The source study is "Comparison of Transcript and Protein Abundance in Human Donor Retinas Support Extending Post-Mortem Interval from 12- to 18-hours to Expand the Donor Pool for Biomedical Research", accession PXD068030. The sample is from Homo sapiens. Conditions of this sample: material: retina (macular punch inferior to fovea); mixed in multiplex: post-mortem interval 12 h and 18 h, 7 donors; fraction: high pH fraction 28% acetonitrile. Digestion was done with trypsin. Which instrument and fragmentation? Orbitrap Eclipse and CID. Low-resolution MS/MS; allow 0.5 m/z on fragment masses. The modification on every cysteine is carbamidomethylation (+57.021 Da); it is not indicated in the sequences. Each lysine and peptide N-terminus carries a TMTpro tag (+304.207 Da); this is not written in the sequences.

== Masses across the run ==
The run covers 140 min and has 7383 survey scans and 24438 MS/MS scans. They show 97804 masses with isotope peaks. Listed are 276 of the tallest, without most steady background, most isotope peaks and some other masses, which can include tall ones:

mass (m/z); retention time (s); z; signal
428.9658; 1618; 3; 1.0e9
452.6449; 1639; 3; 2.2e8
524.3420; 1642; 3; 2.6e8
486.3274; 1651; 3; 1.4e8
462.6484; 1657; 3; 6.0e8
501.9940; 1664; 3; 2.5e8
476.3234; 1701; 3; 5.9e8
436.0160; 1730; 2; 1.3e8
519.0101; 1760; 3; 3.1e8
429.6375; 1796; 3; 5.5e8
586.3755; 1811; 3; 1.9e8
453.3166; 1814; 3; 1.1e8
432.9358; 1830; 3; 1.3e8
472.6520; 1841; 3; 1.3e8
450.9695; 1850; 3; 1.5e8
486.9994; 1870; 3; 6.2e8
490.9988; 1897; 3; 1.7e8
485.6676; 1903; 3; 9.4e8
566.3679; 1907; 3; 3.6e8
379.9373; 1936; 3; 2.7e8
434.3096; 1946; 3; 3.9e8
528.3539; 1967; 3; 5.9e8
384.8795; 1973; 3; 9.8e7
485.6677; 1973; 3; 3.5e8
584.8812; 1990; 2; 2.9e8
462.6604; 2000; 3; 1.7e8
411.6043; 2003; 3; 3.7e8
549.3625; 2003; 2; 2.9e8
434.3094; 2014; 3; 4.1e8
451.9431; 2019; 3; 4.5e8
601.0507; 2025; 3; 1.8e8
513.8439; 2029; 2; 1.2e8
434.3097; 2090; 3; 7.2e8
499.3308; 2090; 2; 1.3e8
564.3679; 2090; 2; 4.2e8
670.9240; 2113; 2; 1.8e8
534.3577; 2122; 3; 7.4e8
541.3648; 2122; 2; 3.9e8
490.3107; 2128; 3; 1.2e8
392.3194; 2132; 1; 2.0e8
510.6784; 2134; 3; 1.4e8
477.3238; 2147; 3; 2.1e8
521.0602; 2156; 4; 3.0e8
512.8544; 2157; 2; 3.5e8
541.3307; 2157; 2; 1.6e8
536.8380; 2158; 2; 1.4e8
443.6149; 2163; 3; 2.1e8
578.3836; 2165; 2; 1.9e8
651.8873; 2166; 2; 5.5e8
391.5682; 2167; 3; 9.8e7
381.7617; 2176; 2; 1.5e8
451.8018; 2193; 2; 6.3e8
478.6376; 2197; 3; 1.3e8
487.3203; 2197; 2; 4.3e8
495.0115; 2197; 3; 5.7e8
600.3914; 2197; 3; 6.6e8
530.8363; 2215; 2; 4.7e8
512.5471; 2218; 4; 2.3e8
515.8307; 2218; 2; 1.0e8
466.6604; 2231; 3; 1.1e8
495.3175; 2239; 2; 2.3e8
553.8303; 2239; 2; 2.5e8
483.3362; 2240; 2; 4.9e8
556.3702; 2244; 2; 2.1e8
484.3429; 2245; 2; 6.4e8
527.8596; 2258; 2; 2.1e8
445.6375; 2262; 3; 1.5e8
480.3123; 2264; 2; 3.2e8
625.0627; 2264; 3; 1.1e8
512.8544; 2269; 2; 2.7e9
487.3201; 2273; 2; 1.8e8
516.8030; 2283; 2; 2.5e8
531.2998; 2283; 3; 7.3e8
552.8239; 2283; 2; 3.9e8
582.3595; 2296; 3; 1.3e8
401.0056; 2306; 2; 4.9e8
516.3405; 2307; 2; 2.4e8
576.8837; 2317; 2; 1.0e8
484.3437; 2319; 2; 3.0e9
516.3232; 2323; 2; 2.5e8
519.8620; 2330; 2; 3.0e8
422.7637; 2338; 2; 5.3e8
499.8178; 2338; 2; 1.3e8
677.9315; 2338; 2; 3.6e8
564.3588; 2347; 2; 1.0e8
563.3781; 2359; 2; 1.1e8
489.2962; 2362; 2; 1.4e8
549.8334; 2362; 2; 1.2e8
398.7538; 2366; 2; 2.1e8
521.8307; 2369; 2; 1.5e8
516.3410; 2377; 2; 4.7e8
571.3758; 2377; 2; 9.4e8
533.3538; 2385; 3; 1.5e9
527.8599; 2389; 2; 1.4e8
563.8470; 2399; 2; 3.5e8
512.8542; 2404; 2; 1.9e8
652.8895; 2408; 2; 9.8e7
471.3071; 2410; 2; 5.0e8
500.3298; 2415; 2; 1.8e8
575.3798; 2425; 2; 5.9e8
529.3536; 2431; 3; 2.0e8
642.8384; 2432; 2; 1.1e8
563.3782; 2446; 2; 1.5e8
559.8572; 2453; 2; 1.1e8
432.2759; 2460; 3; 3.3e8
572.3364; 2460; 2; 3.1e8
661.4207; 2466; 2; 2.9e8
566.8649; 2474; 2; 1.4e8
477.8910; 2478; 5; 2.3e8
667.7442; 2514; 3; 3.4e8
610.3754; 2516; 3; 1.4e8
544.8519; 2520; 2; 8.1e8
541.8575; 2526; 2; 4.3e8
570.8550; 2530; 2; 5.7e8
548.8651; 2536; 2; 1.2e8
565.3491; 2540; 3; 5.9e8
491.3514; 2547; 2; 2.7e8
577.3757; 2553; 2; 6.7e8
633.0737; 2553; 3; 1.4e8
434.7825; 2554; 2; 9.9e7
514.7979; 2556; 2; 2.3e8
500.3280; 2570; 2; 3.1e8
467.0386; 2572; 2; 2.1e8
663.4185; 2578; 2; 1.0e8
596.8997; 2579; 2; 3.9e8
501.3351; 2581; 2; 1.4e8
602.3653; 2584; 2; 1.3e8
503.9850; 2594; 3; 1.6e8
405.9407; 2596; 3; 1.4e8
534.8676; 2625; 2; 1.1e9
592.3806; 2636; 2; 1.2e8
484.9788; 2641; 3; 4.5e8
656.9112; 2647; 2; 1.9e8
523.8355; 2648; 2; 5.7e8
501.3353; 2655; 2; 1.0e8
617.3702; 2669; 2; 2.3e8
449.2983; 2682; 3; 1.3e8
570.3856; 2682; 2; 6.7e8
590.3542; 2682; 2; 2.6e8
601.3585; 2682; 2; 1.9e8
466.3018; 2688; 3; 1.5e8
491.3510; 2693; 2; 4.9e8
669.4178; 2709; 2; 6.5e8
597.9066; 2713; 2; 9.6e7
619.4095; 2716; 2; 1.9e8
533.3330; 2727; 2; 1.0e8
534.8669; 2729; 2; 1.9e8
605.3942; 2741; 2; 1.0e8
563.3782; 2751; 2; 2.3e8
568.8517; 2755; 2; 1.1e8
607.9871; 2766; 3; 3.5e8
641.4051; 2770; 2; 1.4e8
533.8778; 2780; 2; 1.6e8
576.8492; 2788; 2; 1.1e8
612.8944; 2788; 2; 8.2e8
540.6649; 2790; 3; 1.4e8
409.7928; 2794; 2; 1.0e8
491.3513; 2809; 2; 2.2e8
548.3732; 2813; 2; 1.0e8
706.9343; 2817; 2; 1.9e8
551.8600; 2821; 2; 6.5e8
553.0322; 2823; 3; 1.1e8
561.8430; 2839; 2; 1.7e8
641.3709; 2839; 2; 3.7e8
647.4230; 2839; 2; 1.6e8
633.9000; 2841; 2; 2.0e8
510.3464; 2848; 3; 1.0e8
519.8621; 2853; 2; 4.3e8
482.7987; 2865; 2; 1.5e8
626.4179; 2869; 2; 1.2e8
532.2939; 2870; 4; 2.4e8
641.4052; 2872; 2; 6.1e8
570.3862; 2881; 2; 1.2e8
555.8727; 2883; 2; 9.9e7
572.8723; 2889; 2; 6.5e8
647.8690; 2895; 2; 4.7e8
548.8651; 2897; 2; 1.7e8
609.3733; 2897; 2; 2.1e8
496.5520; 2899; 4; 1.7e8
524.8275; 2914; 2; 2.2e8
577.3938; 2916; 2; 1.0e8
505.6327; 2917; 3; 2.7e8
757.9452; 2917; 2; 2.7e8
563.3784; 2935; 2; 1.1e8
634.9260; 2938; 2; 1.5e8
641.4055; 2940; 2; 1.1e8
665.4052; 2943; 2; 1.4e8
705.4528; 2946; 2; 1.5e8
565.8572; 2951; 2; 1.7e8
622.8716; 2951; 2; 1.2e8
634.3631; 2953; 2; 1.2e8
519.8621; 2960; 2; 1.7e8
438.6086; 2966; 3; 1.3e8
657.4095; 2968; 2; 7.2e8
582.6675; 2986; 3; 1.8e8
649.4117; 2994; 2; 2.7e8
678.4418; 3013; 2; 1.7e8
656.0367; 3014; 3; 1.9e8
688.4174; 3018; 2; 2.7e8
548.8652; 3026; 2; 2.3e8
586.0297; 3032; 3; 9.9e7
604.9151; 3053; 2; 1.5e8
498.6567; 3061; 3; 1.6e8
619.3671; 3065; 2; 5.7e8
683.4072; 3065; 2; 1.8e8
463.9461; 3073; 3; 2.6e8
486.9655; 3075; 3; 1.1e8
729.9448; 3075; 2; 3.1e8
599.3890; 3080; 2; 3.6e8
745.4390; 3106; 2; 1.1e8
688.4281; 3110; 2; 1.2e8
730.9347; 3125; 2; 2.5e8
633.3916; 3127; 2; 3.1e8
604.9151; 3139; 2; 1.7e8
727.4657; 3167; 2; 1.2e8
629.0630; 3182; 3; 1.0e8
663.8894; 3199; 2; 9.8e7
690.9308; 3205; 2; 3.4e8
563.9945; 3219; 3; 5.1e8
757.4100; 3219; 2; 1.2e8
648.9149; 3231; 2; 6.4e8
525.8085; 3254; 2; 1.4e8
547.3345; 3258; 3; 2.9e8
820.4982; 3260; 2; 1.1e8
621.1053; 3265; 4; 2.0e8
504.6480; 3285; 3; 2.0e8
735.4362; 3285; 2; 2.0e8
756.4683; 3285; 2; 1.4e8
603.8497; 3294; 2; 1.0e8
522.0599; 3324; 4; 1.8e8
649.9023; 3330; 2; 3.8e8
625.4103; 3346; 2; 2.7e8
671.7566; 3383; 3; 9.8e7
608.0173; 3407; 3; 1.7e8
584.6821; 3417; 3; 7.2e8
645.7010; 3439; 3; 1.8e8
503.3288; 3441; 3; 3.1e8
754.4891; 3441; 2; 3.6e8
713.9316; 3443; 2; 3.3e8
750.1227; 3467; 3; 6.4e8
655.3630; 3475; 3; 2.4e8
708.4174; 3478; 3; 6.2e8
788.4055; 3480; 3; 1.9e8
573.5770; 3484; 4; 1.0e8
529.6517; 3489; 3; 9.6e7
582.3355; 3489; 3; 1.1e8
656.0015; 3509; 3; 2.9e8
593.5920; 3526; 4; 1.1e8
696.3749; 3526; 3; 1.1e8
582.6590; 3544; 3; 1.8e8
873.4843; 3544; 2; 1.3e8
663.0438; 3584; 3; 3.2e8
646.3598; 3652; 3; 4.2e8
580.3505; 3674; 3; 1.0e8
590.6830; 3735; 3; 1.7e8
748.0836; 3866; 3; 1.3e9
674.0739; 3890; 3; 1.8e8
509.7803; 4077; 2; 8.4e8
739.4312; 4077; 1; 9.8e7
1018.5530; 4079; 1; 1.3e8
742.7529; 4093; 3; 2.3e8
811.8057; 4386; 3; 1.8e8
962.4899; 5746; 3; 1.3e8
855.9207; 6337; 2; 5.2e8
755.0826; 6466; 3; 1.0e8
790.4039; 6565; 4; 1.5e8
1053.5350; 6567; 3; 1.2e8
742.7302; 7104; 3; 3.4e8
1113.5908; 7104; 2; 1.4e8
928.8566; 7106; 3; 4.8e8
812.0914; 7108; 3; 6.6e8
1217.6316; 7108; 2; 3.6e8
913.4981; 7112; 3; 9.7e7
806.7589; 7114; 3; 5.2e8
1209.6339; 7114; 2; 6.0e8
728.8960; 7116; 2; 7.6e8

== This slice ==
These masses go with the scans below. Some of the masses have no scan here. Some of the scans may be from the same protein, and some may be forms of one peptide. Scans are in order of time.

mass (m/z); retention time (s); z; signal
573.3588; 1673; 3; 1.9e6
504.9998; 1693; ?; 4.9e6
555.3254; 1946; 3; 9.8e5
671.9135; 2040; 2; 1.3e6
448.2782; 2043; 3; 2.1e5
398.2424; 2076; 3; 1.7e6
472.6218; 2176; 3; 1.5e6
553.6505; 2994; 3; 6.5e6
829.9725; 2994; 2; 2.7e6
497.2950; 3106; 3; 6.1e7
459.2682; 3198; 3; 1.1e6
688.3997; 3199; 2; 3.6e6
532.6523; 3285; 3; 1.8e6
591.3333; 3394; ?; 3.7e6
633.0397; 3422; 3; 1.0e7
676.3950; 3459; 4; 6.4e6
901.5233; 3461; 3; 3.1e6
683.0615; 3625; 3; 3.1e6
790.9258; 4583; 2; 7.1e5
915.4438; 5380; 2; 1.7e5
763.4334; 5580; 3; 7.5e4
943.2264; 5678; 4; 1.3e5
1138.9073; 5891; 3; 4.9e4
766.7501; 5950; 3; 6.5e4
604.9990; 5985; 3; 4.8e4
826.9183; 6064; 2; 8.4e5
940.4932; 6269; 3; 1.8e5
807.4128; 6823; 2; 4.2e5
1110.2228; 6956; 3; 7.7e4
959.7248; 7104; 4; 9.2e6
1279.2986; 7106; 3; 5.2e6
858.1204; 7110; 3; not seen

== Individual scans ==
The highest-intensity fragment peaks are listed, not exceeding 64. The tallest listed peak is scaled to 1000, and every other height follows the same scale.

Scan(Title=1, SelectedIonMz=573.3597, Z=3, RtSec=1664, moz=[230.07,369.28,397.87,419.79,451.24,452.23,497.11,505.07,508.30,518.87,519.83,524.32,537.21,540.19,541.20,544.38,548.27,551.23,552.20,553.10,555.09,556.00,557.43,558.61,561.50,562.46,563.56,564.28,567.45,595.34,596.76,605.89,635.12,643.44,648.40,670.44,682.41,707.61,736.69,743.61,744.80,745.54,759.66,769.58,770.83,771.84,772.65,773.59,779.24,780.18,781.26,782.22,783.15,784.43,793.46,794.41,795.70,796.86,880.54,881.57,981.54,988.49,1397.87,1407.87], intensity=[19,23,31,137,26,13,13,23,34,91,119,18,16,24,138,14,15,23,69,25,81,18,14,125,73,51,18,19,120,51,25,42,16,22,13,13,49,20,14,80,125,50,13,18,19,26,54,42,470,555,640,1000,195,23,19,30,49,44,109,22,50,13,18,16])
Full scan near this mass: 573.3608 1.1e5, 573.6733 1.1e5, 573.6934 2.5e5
Hits:
1. KTPTSSGK, 90%
Source protein: DNA topoisomerase 2-beta (TOP2B, Q02880)
Fragment annotation:
b1++: 369.28
b2++: 419.79
y1: 451.24
y2: 508.30
b4++: 518.87
precursor-H2O+++: 567.45
y3: 595.34
b6-H2O++: 596.76
b6++: 605.89
y4: 682.41
y6: 880.54
y6 isotope: 881.57
y7: 981.54

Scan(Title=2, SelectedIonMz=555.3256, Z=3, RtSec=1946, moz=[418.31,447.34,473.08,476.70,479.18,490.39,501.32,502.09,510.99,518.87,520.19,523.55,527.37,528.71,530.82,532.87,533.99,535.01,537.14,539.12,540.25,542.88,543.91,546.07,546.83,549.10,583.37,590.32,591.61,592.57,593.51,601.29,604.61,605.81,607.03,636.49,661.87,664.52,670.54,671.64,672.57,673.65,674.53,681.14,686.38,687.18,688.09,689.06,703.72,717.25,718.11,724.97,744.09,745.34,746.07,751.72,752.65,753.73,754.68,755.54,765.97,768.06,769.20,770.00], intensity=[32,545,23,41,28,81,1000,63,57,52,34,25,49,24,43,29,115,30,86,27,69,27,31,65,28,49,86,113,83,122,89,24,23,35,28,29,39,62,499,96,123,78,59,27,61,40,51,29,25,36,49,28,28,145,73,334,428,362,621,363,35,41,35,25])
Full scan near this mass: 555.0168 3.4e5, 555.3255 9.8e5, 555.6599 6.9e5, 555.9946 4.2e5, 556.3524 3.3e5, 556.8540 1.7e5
Hits: no peptide assigned

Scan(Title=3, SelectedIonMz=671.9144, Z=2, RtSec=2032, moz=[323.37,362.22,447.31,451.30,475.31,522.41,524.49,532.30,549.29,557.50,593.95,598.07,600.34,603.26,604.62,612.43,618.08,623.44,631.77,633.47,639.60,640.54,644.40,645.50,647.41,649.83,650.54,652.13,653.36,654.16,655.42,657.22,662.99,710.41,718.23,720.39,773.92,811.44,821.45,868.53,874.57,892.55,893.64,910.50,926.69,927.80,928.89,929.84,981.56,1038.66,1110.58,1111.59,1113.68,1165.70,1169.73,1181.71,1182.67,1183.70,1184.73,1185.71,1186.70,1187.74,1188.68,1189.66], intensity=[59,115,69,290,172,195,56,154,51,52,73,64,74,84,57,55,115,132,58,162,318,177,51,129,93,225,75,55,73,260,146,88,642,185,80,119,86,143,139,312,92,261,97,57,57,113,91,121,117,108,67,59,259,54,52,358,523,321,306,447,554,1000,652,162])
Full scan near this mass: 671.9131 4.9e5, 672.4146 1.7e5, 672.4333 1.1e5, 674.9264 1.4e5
Hits:
1. GLGTSTAK, 99%
Source protein: DNA topoisomerase 2-beta (TOP2B, Q02880)
Fragment annotation:
b1: 362.22
a2: 447.31
y1: 451.30
b2: 475.31
y2: 522.41
b3: 532.30
y3: 623.44
b4: 633.47
precursor-H2O++: 662.99
y4: 710.41
b5: 720.39
y5: 811.44
b6: 821.45
y6: 868.53
b7-H2O: 874.57
b7: 892.55
b7 isotope: 893.64
y7: 981.56

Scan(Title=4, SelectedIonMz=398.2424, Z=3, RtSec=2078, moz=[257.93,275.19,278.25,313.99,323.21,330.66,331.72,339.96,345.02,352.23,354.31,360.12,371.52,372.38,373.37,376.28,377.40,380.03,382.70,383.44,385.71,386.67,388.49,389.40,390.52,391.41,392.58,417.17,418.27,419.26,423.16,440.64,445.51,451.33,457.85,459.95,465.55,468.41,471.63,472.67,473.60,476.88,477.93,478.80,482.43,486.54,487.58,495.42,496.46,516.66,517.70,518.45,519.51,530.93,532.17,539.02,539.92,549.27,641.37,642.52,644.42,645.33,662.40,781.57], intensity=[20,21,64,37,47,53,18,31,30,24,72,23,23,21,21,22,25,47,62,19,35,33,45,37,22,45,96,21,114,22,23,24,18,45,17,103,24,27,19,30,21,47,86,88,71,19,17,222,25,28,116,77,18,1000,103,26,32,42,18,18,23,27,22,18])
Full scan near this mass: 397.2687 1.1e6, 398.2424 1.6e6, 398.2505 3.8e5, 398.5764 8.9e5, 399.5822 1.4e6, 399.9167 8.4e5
Hits:
1. ILLHHAAN, 98%
Source protein: Succinate-semialdehyde dehydrogenase, mitochondrial (ALDH5A1, P51649)
Fragment annotation:
precursor-H2O+++: 392.58
b1: 418.27
b1 isotope: 419.26
b5++: 459.95
b6++: 495.42
b7++: 530.93
y5: 549.27
b3: 644.42
y6: 662.40

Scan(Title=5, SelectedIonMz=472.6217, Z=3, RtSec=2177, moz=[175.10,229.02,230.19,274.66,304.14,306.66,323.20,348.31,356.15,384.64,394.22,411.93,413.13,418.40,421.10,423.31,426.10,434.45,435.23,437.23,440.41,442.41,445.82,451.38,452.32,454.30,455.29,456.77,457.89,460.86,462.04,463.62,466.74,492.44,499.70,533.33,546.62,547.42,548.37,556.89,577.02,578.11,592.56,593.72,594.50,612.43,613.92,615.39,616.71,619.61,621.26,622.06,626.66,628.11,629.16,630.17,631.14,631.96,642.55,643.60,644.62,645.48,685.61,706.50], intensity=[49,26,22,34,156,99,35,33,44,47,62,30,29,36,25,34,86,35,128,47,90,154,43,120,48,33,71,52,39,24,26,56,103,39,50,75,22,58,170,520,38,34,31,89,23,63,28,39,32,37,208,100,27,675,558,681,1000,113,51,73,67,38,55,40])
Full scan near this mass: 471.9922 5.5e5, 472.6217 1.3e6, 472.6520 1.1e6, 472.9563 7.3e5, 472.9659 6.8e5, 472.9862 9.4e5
Hits:
1. LERRPRER, 65%
Source protein: Eukaryotic translation initiation factor 4B (EIF4B, P23588), if the peptide is right
Fragment annotation:
y1: 175.10
y2: 304.14
b1: 418.40
y6++: 435.23
precursor-H2O+++: 466.74
b2: 547.42
b6++: 556.89
b7++: 621.26

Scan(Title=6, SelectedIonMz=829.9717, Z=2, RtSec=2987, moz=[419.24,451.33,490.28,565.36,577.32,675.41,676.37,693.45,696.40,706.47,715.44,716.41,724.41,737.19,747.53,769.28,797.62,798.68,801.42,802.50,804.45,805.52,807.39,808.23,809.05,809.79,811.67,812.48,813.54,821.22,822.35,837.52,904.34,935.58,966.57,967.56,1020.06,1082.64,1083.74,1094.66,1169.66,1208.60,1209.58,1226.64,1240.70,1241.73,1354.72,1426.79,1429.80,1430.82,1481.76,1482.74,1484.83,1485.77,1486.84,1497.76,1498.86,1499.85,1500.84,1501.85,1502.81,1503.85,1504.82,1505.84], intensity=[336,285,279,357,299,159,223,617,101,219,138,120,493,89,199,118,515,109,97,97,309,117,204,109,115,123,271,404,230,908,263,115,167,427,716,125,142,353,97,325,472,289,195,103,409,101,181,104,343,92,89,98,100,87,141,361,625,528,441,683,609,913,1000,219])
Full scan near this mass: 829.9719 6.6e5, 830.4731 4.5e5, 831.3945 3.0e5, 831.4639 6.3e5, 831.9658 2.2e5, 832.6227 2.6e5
Hits:
1. NASFLEQNK, 99%
Source protein: Isoform 3 of Microtubule-associated protein 4 (MAP4, P27816-3)
Fragment annotation:
b1: 419.24
y1: 451.33
b2: 490.28
y2: 565.36
b3: 577.32
y3-H2O: 675.41
y3-NH3: 676.37
y3: 693.45
a4: 696.40
b4-H2O: 706.47
b4: 724.41
precursor-H2O++: 821.22
b5: 837.52
y5: 935.58
b6: 966.57
b6 isotope: 967.56
y6: 1082.64
y6 isotope: 1083.74
b7: 1094.66
y7: 1169.66
b8: 1208.60
b8 isotope: 1209.58
y8: 1240.70
y8 isotope: 1241.73

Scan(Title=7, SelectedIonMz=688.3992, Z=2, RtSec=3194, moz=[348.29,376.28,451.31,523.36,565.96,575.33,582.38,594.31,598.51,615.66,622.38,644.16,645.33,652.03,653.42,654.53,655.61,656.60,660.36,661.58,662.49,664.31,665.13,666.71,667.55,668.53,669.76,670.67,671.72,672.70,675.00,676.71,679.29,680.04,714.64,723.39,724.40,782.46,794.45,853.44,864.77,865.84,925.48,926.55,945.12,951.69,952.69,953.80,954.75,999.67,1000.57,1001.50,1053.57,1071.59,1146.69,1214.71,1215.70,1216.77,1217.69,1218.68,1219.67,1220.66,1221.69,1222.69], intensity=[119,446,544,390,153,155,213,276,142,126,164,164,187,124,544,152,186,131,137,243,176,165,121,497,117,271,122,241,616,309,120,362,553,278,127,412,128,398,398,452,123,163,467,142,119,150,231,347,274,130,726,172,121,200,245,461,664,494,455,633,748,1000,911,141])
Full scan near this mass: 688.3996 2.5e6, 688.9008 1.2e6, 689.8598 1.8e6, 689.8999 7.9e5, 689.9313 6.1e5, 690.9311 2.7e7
Hits:
1. AFAEAMK, 99%
Source protein: Succinate-semialdehyde dehydrogenase, mitochondrial (ALDH5A1, P51649)
Fragment annotation:
a1: 348.29
b1: 376.28
y1: 451.31
b2: 523.36
y2: 582.38
b3: 594.31
y3: 653.42
y3 isotope: 654.53
precursor-H2O++: 679.29
b4: 723.39
b4 isotope: 724.40
y4: 782.46
b5: 794.45
y5: 853.44
b6: 925.48
b6 isotope: 926.55
y6: 1000.57
y6 isotope: 1001.50

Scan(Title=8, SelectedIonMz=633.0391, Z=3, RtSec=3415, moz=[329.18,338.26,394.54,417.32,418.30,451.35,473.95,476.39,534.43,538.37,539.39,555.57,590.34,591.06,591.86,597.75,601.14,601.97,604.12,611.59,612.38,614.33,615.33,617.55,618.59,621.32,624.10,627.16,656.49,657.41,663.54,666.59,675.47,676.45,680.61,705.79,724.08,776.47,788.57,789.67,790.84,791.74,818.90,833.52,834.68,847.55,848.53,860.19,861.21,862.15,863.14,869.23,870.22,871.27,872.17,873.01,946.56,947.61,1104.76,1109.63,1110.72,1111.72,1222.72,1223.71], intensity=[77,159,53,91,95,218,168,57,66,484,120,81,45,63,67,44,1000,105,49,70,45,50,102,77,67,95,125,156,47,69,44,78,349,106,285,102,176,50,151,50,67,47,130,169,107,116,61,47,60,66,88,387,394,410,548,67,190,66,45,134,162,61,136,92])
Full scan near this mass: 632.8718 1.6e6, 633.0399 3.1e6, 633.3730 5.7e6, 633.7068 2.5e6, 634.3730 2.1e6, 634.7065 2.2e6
Hits:
1. ELGTAGLYLHSK, 99%
Source protein: Isoform 3 of Microtubule-associated protein 4 (MAP4, P27816-3)
Fragment annotation:
y3++: 338.26
b6++: 417.32
y1: 451.35
b7++: 473.95
y5++: 476.39
y2: 538.37
y2 isotope: 539.39
b8++: 555.57
precursor-H2O+++: 627.16
y3-H2O: 657.41
y3: 675.47
y3 isotope: 676.45
b10++: 680.61
b11++: 724.08
b5: 776.47
y4: 788.57
y4 isotope: 789.67
b6: 833.52
b6 isotope: 834.68
b7: 946.56
b7 isotope: 947.61
b8: 1109.63
b9: 1222.72
b9 isotope: 1223.71

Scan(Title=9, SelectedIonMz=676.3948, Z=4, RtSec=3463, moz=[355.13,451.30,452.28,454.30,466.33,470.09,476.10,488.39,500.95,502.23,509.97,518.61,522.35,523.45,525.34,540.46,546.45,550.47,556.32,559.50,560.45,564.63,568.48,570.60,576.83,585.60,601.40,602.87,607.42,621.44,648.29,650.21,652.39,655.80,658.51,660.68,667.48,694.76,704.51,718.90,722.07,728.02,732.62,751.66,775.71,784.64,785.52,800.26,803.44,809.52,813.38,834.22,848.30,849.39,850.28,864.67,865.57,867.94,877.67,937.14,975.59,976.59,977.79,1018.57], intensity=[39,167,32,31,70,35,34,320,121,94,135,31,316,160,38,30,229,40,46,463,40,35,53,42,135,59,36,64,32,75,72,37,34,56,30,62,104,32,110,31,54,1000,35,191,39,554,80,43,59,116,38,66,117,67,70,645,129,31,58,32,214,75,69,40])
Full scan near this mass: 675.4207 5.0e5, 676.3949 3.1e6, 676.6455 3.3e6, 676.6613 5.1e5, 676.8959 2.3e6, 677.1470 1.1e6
Hits:
1. LISETTSVCKPEQVAK, 99%
Source protein: 3-ketodihydrosphingosine reductase (KDSR, Q06136)
Fragment annotation:
y1: 451.30
y1 isotope: 452.28
y6++: 488.39
y2: 522.35
b8-H2O++: 559.50
y3: 621.44
b9++: 648.29
y7++: 704.51
y8++: 784.64
b10++: 864.67
y10++: 877.67
y6: 975.59
y6 isotope: 976.59
b7-H2O: 1018.57

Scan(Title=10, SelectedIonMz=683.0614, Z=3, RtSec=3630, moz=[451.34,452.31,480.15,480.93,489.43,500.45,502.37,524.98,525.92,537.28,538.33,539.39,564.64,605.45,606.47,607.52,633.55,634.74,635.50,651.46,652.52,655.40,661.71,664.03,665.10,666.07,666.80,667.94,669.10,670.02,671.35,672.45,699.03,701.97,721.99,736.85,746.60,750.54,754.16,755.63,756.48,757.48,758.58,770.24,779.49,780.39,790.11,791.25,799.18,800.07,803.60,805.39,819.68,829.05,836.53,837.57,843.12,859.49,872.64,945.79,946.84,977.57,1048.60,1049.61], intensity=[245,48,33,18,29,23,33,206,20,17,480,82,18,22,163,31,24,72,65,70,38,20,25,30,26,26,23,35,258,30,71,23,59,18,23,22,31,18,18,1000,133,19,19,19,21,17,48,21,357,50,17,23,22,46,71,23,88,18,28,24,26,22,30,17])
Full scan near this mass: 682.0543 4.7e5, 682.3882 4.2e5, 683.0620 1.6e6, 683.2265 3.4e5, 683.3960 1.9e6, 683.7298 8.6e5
Hits:
1. QTASLTAAYGQLSK, 99%
Source protein: Isoform 3 of Microtubule-associated protein 4 (MAP4, P27816-3)
Fragment annotation:
y1: 451.34
y1 isotope: 452.31
b8++: 524.98
y2: 538.33
y2 isotope: 539.39
b3: 605.45
b9++: 606.47
y3: 651.46
y3 isotope: 652.52
y11++: 721.99
b12++: 755.63
y4: 779.49
b13++: 799.18
b5: 805.39
y5: 836.53
y5 isotope: 837.57
b7: 977.57
b8: 1048.60
b8 isotope: 1049.61

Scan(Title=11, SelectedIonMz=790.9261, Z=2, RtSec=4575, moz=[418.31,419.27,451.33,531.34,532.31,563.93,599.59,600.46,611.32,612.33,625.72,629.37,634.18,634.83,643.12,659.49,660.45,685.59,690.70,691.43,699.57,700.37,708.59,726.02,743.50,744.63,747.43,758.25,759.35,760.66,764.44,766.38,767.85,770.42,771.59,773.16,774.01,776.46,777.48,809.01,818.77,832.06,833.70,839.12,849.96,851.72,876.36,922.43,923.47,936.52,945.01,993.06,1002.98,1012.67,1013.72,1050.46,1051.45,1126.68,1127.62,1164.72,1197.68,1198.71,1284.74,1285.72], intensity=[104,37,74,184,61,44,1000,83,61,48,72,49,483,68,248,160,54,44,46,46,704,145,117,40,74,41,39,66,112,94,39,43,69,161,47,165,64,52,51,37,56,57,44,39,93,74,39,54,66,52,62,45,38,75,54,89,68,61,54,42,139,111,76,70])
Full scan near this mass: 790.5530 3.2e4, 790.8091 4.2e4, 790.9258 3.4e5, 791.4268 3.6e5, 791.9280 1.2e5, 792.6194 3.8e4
Hits:
1. LIQQPQNASMF, 90%
Source protein: 4-aminobutyrate aminotransferase, mitochondrial (ABAT, P80404)
Fragment annotation:
b1: 418.31
b1 isotope: 419.27
b2: 531.34
b2 isotope: 532.31
b3: 659.49
b3 isotope: 660.45
b4-NH3: 770.42
b4-NH3 isotope: 771.59
y8: 922.43
b6: 1012.67
b6 isotope: 1013.72
y9: 1050.46
y9 isotope: 1051.45
b7: 1126.68
b7 isotope: 1127.62
b8: 1197.68
b8 isotope: 1198.71
b9: 1284.74
b9 isotope: 1285.72

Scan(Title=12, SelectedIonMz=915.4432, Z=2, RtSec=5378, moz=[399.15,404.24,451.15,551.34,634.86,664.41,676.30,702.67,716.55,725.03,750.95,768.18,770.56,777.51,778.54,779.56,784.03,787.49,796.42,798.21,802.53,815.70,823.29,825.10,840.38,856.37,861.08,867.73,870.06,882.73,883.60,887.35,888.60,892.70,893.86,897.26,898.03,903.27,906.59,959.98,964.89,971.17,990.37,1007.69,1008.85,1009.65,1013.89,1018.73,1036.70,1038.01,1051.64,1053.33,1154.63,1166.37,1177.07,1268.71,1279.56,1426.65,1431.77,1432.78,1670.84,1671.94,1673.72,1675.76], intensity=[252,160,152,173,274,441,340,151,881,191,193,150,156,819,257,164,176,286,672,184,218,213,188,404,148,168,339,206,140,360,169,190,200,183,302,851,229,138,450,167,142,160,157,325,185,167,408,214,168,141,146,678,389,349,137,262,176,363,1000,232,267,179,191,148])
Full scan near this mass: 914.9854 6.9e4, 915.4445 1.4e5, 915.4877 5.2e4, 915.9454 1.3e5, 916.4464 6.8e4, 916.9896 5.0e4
Hits:
1. VFIIETM(+15.99)GGYCGY, 99%
Source protein: ATP-dependent 6-phosphofructokinase, muscle type (PFKM, P08237) (or a close relative)
Fragment annotation:
y3: 399.15
b1: 404.24
b2: 551.34
b3: 664.41
y6: 676.30
b4: 777.51
b4 isotope: 778.54
y7: 823.29
b5-H2O: 888.60
b6: 1007.69
b6 isotope: 1008.85
y9: 1053.33
b7: 1154.63
y10: 1166.37
b9: 1268.71
y11: 1279.56
y12: 1426.65
b10: 1431.77
b10 isotope: 1432.78

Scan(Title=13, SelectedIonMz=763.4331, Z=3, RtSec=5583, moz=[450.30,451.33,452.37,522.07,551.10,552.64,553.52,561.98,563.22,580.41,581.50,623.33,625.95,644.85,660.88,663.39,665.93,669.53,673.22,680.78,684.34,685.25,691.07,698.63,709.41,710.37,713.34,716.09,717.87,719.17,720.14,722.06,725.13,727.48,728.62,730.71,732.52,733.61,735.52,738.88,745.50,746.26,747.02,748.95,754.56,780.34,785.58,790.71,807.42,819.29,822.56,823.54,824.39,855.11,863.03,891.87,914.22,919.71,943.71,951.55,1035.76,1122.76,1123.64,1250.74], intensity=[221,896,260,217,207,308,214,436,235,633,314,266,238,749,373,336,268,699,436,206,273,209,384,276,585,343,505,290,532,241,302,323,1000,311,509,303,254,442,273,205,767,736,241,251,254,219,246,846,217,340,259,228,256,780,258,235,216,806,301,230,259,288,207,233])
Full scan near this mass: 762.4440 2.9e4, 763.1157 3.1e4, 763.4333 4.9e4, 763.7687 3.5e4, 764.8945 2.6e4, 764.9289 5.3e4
Hits:
1. LLLYDTVQSELEEK, 99%
Source protein: Breast cancer metastasis-suppressor 1-like protein (BRMS1L, Q5PSV4)
Fragment annotation:
y1: 451.33
y1 isotope: 452.37
b7++: 561.98
y2: 580.41
y2 isotope: 581.50
b8++: 625.95
b9++: 669.53
y9++: 684.34
y3: 709.41
y3 isotope: 710.37
b10-H2O++: 725.13
y10-H2O++: 732.52
b11++: 790.71
b4: 807.42
y4: 822.56
b12++: 855.11
b13++: 919.71
y5: 951.55
b7: 1122.76
b7 isotope: 1123.64
b8: 1250.74

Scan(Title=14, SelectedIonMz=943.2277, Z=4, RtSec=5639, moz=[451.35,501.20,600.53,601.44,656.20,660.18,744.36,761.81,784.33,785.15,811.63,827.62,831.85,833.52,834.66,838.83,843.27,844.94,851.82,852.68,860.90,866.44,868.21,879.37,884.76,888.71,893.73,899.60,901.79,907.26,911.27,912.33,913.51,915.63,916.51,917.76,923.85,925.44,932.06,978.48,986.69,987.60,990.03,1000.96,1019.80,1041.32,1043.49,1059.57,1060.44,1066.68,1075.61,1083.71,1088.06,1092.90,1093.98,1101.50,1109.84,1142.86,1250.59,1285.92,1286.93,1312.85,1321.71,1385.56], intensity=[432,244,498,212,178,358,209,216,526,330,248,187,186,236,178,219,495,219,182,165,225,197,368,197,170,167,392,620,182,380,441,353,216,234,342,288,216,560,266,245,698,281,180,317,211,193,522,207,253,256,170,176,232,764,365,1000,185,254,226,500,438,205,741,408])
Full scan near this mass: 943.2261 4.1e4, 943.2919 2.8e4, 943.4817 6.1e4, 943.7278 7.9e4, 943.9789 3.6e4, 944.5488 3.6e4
Hits:
1. AGGLGLNLQAADTVVIFDSDWN(+0.98)PHQDLQAQDR, 35%
2. AGGLGLNLQAADTVVIFDSDWNPHQ(+0.98)DLQAQDR, 15%
3. AGGLGLNLQAADTVVIFDSDWNPHQDLQAQ(+0.98)DR, 10%
4. AGGLGLNLQAADTVVIFDSDWNPHQDLQ(+0.98)AQDR, 10%
Source protein: SWI/SNF-related matrix-associated actin-dependent regulator of chromatin subfamily A member 2 (SMARCA2, P51531), if the peptide is right
Fragment annotation, taking the likeliest candidate:
b5: 660.18
b16++: 899.60
y16++: 986.69
y17++: 1043.49
y18++: 1092.90
y19++: 1142.86
y21++: 1250.59
y22++: 1285.92
y23++ or b23-H2O++: 1321.71
b12 or y24++: 1385.56

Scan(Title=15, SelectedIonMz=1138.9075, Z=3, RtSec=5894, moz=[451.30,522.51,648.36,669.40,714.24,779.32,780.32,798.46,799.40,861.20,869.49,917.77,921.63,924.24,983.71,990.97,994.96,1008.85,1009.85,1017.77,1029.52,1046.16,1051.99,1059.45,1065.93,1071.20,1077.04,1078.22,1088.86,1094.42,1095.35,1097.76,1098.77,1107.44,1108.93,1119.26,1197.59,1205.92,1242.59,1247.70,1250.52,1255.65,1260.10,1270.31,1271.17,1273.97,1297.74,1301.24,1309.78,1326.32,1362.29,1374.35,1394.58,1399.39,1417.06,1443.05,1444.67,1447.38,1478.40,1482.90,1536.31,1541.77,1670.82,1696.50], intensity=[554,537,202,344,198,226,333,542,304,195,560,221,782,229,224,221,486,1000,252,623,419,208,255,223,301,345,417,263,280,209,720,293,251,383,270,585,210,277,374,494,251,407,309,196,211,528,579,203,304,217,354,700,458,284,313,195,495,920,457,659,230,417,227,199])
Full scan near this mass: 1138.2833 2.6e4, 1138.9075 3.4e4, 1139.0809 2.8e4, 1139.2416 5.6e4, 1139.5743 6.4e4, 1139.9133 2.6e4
Hits:
1. LTEMAASSQGNFEGNFESLDLAEFAK, 99%
Source protein: FUN14 domain-containing protein 2 (FUNDC2, Q9BWH2)
Fragment annotation:
y1: 451.30
y2: 522.51
b3: 648.36
y3: 669.40
y10++: 714.24
b4: 779.32
y4: 798.46
y4 isotope: 799.40
y5: 869.49
b15++ or b6: 921.63
b16++: 994.96
y7: 1097.76
y7 isotope: 1098.77
y20++: 1247.70
b21++: 1273.97
y9: 1297.74
b11: 1394.58
b24++: 1447.38
b25++: 1482.90
b12: 1541.77
b13: 1670.82

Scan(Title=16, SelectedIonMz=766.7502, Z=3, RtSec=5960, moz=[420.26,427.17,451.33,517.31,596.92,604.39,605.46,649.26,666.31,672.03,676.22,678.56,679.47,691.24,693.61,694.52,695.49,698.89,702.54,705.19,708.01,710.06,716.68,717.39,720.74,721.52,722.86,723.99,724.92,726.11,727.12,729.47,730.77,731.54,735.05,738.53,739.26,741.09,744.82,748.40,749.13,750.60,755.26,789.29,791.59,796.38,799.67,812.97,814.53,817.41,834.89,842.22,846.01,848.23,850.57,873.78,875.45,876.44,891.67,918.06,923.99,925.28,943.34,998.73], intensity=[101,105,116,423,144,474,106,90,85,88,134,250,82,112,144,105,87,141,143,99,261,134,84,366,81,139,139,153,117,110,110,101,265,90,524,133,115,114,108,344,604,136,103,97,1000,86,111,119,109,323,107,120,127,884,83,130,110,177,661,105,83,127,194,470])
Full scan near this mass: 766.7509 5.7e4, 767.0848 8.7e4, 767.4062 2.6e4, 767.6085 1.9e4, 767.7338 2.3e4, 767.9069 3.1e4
Hits:
1. VCLDLSAEYLILSDVQR, 90%
Source protein: Enhancer of mRNA-decapping protein 4 (EDC4, Q6P2E9)
Fragment annotation:
y4: 517.31
b8++: 596.92
y5: 604.39
y5 isotope: 605.46
b9++: 678.56
y6: 717.39
b10++: 735.05
b11++: 791.59
b12++: 848.23
b13++: 891.67
b15++: 998.73

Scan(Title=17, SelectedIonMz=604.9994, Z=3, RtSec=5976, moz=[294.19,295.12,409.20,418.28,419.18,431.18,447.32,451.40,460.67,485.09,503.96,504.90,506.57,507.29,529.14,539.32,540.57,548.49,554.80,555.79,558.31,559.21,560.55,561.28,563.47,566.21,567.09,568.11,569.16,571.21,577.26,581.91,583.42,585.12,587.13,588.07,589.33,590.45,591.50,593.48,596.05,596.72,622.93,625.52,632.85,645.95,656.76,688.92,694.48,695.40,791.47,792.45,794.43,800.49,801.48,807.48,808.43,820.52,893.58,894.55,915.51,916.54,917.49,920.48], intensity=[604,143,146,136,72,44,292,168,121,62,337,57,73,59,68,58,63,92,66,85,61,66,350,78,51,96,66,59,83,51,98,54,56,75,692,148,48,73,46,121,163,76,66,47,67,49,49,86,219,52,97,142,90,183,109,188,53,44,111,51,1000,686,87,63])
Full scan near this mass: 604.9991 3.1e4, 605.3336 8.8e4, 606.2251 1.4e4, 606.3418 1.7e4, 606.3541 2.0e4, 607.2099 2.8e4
Hits:
1. DFINVILQEDFR, 90%
Source protein: Kalirin (KALRN, O60229)
Fragment annotation:
y7++: 460.67
b6++: 503.96
a2: 539.32
b7++: 560.55
y4: 566.21
y5: 694.48
y5 isotope: 695.40
b4: 794.43
y6: 807.48
y6 isotope: 808.43
b5: 893.58
b5 isotope: 894.55
y7: 920.48

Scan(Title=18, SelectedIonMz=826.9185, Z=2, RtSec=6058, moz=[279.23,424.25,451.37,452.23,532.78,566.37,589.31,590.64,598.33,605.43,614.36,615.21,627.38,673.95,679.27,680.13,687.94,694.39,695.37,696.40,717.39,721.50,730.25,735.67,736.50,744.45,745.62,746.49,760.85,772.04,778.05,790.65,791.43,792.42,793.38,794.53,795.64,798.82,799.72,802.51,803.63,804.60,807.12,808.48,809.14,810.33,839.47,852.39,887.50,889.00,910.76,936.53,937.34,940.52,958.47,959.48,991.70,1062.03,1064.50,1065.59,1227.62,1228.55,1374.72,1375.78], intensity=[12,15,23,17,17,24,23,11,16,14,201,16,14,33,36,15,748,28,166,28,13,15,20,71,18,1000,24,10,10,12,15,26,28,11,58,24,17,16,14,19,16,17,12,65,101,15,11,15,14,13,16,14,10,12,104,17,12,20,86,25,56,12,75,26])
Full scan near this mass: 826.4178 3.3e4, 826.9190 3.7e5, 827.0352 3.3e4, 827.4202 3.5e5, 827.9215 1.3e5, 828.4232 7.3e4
Hits:
1. FNEPGSQYFIF, 90%
Source protein: SWI/SNF-related matrix-associated actin-dependent regulator of chromatin subfamily A member 2 (SMARCA2, P51531)
Fragment annotation:
b2: 566.37
y4: 589.31
b3: 695.37
b3 isotope: 696.40
y8: 958.47
y8 isotope: 959.48
b7: 1064.50
b7 isotope: 1065.59
b8: 1227.62
b8 isotope: 1228.55
b9: 1374.72
b9 isotope: 1375.78

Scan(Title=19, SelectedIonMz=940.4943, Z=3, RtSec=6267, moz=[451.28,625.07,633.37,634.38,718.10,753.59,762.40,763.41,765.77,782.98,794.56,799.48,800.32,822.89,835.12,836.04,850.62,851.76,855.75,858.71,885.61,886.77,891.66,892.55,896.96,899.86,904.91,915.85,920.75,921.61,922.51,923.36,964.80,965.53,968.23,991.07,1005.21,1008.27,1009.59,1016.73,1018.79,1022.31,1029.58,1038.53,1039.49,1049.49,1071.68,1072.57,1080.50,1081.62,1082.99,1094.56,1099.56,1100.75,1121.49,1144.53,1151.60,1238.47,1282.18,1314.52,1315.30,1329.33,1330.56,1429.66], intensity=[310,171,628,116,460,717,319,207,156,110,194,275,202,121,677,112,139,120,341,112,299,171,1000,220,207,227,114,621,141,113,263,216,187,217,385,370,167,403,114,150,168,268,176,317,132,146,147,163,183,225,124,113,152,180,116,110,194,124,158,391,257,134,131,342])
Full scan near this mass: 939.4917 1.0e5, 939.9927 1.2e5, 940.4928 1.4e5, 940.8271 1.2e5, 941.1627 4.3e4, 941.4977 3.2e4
Hits:
1. LATM(+15.99)AGLAAGADAAYIFEEPFTIR, 90%
Source protein: ATP-dependent 6-phosphofructokinase, muscle type (PFKM, P08237)
Fragment annotation:
y5: 633.37
y5 isotope: 634.38
b13++: 718.10
b14++: 753.59
y6: 762.40
b15++: 835.12
y15++: 850.62
b16++: 891.66
b18++: 1029.58
y8: 1038.53
y8 isotope: 1039.49
b8: 1049.49
y9: 1151.60
y10: 1314.52

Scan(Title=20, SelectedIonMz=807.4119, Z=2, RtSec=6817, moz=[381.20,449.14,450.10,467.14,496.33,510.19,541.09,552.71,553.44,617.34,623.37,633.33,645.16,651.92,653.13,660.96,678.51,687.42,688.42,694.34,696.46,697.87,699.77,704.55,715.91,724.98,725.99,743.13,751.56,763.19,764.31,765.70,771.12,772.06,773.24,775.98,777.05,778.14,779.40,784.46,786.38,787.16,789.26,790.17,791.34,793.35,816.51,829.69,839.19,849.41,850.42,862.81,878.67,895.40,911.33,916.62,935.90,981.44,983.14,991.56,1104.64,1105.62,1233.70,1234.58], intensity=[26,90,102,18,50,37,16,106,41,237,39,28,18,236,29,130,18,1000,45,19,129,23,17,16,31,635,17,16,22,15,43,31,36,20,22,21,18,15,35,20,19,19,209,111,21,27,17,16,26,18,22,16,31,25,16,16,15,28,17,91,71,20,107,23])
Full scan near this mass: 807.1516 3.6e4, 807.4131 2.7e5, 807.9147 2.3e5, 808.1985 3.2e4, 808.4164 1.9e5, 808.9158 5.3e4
Hits:
1. NDVMNLLESAGF, 90%
Source protein: Structural maintenance of chromosomes protein 3 (SMC3, Q9UQE7)
Fragment annotation:
y4: 381.20
y5: 510.19
y6: 623.37
b3: 633.33
b4: 764.31
y9: 981.44
b6: 991.56
b7: 1104.64
b7 isotope: 1105.62
b8: 1233.70
b8 isotope: 1234.58

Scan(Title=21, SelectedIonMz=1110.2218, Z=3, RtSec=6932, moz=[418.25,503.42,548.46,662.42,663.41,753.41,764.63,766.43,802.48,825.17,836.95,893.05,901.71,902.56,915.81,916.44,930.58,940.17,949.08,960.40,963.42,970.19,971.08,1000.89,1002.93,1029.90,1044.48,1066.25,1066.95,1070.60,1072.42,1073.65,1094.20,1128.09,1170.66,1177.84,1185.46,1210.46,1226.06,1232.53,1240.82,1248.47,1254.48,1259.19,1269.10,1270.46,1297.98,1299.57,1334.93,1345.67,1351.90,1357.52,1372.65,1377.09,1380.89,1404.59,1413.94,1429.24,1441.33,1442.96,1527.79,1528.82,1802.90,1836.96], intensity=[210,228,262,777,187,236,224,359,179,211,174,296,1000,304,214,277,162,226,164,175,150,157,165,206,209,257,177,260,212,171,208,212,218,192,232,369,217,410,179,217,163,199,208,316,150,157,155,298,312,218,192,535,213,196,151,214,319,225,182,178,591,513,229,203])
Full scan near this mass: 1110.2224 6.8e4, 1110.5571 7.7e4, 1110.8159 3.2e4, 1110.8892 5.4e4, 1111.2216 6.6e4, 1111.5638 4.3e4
Hits:
1. LPFPPEQGDELPELDNMADNWLGSIAR, 90%
Source protein: Conserved oligomeric Golgi complex subunit 7 (COG7, P83436)
Fragment annotation:
b1: 418.25
y5: 503.42
b3: 662.42
b3 isotope: 663.41
y7: 802.48
y16++: 901.71
y8: 916.44
y17-H2O++: 949.08
b8: 1170.66
b21++: 1357.52
b22++: 1413.94
b11: 1527.79
b11 isotope: 1528.82

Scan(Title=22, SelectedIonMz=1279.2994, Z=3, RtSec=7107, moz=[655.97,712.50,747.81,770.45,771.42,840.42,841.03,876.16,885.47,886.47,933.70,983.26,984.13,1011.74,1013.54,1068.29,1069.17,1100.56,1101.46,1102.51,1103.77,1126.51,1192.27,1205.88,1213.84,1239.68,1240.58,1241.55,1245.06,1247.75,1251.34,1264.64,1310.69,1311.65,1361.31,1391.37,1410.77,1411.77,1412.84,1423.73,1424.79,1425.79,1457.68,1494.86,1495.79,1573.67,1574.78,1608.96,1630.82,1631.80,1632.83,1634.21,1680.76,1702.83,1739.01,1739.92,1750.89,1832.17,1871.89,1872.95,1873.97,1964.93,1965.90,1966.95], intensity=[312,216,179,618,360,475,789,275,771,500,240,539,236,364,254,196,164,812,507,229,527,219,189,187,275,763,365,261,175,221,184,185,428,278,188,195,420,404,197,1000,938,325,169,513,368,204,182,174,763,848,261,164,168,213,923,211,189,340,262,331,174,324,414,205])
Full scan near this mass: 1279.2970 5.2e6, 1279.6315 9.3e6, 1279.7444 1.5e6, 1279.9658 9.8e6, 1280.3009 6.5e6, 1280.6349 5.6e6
Hits:
1. FDTEEEAIAIANAADVGLAGYFYSQDPAQIWR, 99%
Source protein: Succinate-semialdehyde dehydrogenase, mitochondrial (ALDH5A1, P51649)
Fragment annotation:
y6: 770.45
y6 isotope: 771.42
b14++: 876.16
y7: 885.47
y7 isotope: 886.47
b15++: 933.70
b16++: 983.26
b17++: 1011.74
y8: 1013.54
b18++: 1068.29
y9: 1100.56
y9 isotope: 1101.46
b19++: 1103.77
b7: 1126.51
b21++: 1213.84
b8: 1239.68
b8 isotope: 1240.58
b9: 1310.69
b9 isotope: 1311.65
y26++: 1391.37
y11: 1410.77
y11 isotope: 1411.77
b10: 1423.73
b10 isotope: 1424.79
b11: 1494.86
b11 isotope: 1495.79
b28-H2O++ or b12: 1608.96
y13: 1630.82
y13 isotope: 1631.80
b14: 1750.89
y16: 1871.89
y16 isotope: 1872.95
b16: 1964.93
b16 isotope: 1965.90

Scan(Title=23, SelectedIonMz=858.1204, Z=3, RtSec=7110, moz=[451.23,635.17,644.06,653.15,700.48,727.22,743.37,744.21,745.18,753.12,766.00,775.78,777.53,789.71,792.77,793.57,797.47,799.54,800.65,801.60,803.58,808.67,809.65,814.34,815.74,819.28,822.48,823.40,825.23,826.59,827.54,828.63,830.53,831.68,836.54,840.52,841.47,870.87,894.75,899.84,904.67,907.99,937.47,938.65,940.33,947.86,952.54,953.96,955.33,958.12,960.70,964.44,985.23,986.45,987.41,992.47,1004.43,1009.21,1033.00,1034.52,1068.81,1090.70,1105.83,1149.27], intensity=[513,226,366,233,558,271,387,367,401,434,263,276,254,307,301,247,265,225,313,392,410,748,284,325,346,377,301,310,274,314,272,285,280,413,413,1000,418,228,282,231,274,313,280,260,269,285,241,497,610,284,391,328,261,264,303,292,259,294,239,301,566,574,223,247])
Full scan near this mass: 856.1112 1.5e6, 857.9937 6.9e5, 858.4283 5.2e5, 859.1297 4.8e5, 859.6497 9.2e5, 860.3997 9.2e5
Hits:
1. IITDDEIISLSIEFFDQNR, 55%
Source protein: Polycomb complex protein BMI-1 (BMI1, P35226), if the peptide is right
Fragment annotation:
y10++: 635.17
b9++: 653.15
b11++: 753.12
y6: 826.59
y7-H2O: 937.47
b14++: 947.86
y8: 1068.81

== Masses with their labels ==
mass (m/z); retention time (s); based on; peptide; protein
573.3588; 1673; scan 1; KTPTSSGK; TOP2B
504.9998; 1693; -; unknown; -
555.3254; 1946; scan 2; unknown; -
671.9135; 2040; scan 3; GLGTSTAK; TOP2B
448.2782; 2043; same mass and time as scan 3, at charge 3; GLGTSTAK; TOP2B
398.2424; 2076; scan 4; ILLHHAAN; ALDH5A1
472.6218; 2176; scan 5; LERRPRER (uncertain); EIF4B, if the peptide is right
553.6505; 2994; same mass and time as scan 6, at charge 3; NASFLEQNK; MAP4
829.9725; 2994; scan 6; NASFLEQNK; MAP4
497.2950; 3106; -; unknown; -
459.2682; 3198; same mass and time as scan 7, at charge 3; AFAEAMK; ALDH5A1
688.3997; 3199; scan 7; AFAEAMK; ALDH5A1
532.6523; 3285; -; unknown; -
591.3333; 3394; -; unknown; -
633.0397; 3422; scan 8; ELGTAGLYLHSK; MAP4
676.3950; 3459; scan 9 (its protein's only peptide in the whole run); LISETTSVCKPEQVAK; KDSR (rests on one peptide)
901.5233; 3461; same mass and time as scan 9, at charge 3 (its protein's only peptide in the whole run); LISETTSVCKPEQVAK; KDSR (rests on one peptide)
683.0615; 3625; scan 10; QTASLTAAYGQLSK; MAP4
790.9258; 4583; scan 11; LIQQPQNASMF; ABAT
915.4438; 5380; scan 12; VFIIETM(+15.99)GGYCGY; PFKM (or a close relative)
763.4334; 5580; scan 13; LLLYDTVQSELEEK; BRMS1L
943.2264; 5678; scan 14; AGGLGLNLQAADTVVIFDSDWN(+0.98)PHQDLQAQDR (only a guess); SMARCA2, if the peptide is right
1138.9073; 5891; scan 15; LTEMAASSQGNFEGNFESLDLAEFAK; FUNDC2
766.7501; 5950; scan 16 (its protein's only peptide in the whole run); VCLDLSAEYLILSDVQR; EDC4 (rests on one peptide)
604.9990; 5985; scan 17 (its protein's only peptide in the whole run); DFINVILQEDFR; KALRN (rests on one peptide)
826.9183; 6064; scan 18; FNEPGSQYFIF; SMARCA2
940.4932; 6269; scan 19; LATM(+15.99)AGLAAGADAAYIFEEPFTIR; PFKM
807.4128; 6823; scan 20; NDVMNLLESAGF; SMC3
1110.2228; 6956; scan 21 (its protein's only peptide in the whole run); LPFPPEQGDELPELDNMADNWLGSIAR; COG7 (rests on one peptide)
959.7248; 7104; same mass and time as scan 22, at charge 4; FDTEEEAIAIANAADVGLAGYFYSQDPAQIWR; ALDH5A1
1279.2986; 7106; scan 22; FDTEEEAIAIANAADVGLAGYFYSQDPAQIWR; ALDH5A1
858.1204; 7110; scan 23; IITDDEIISLSIEFFDQNR (uncertain); BMI1, if the peptide is right

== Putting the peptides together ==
- Scans 1 and 3: 2 peptides of DNA topoisomerase 2-beta (TOP2B, Q02880). These scans cover residues 636-643 and 1316-1323 of its 1626 residues.
- Scans 4, 7 and 22: 3 peptides of Succinate-semialdehyde dehydrogenase, mitochondrial (ALDH5A1, P51649). These scans cover residues 291-298, 359-365 and 449-480 of its 535 residues.
- Scans 6, 8 and 10: 3 peptides of Isoform 3 of Microtubule-associated protein 4 (MAP4, P27816-3). These scans cover residues 7-20, 68-76 and 412-423 of its 539 residues.
- Scans 12 and 19: 2 peptides of ATP-dependent 6-phosphofructokinase, muscle type (PFKM, P08237). These scans cover residues 567-603 of its 780 residues. 1 of the peptides could also come from a close relative.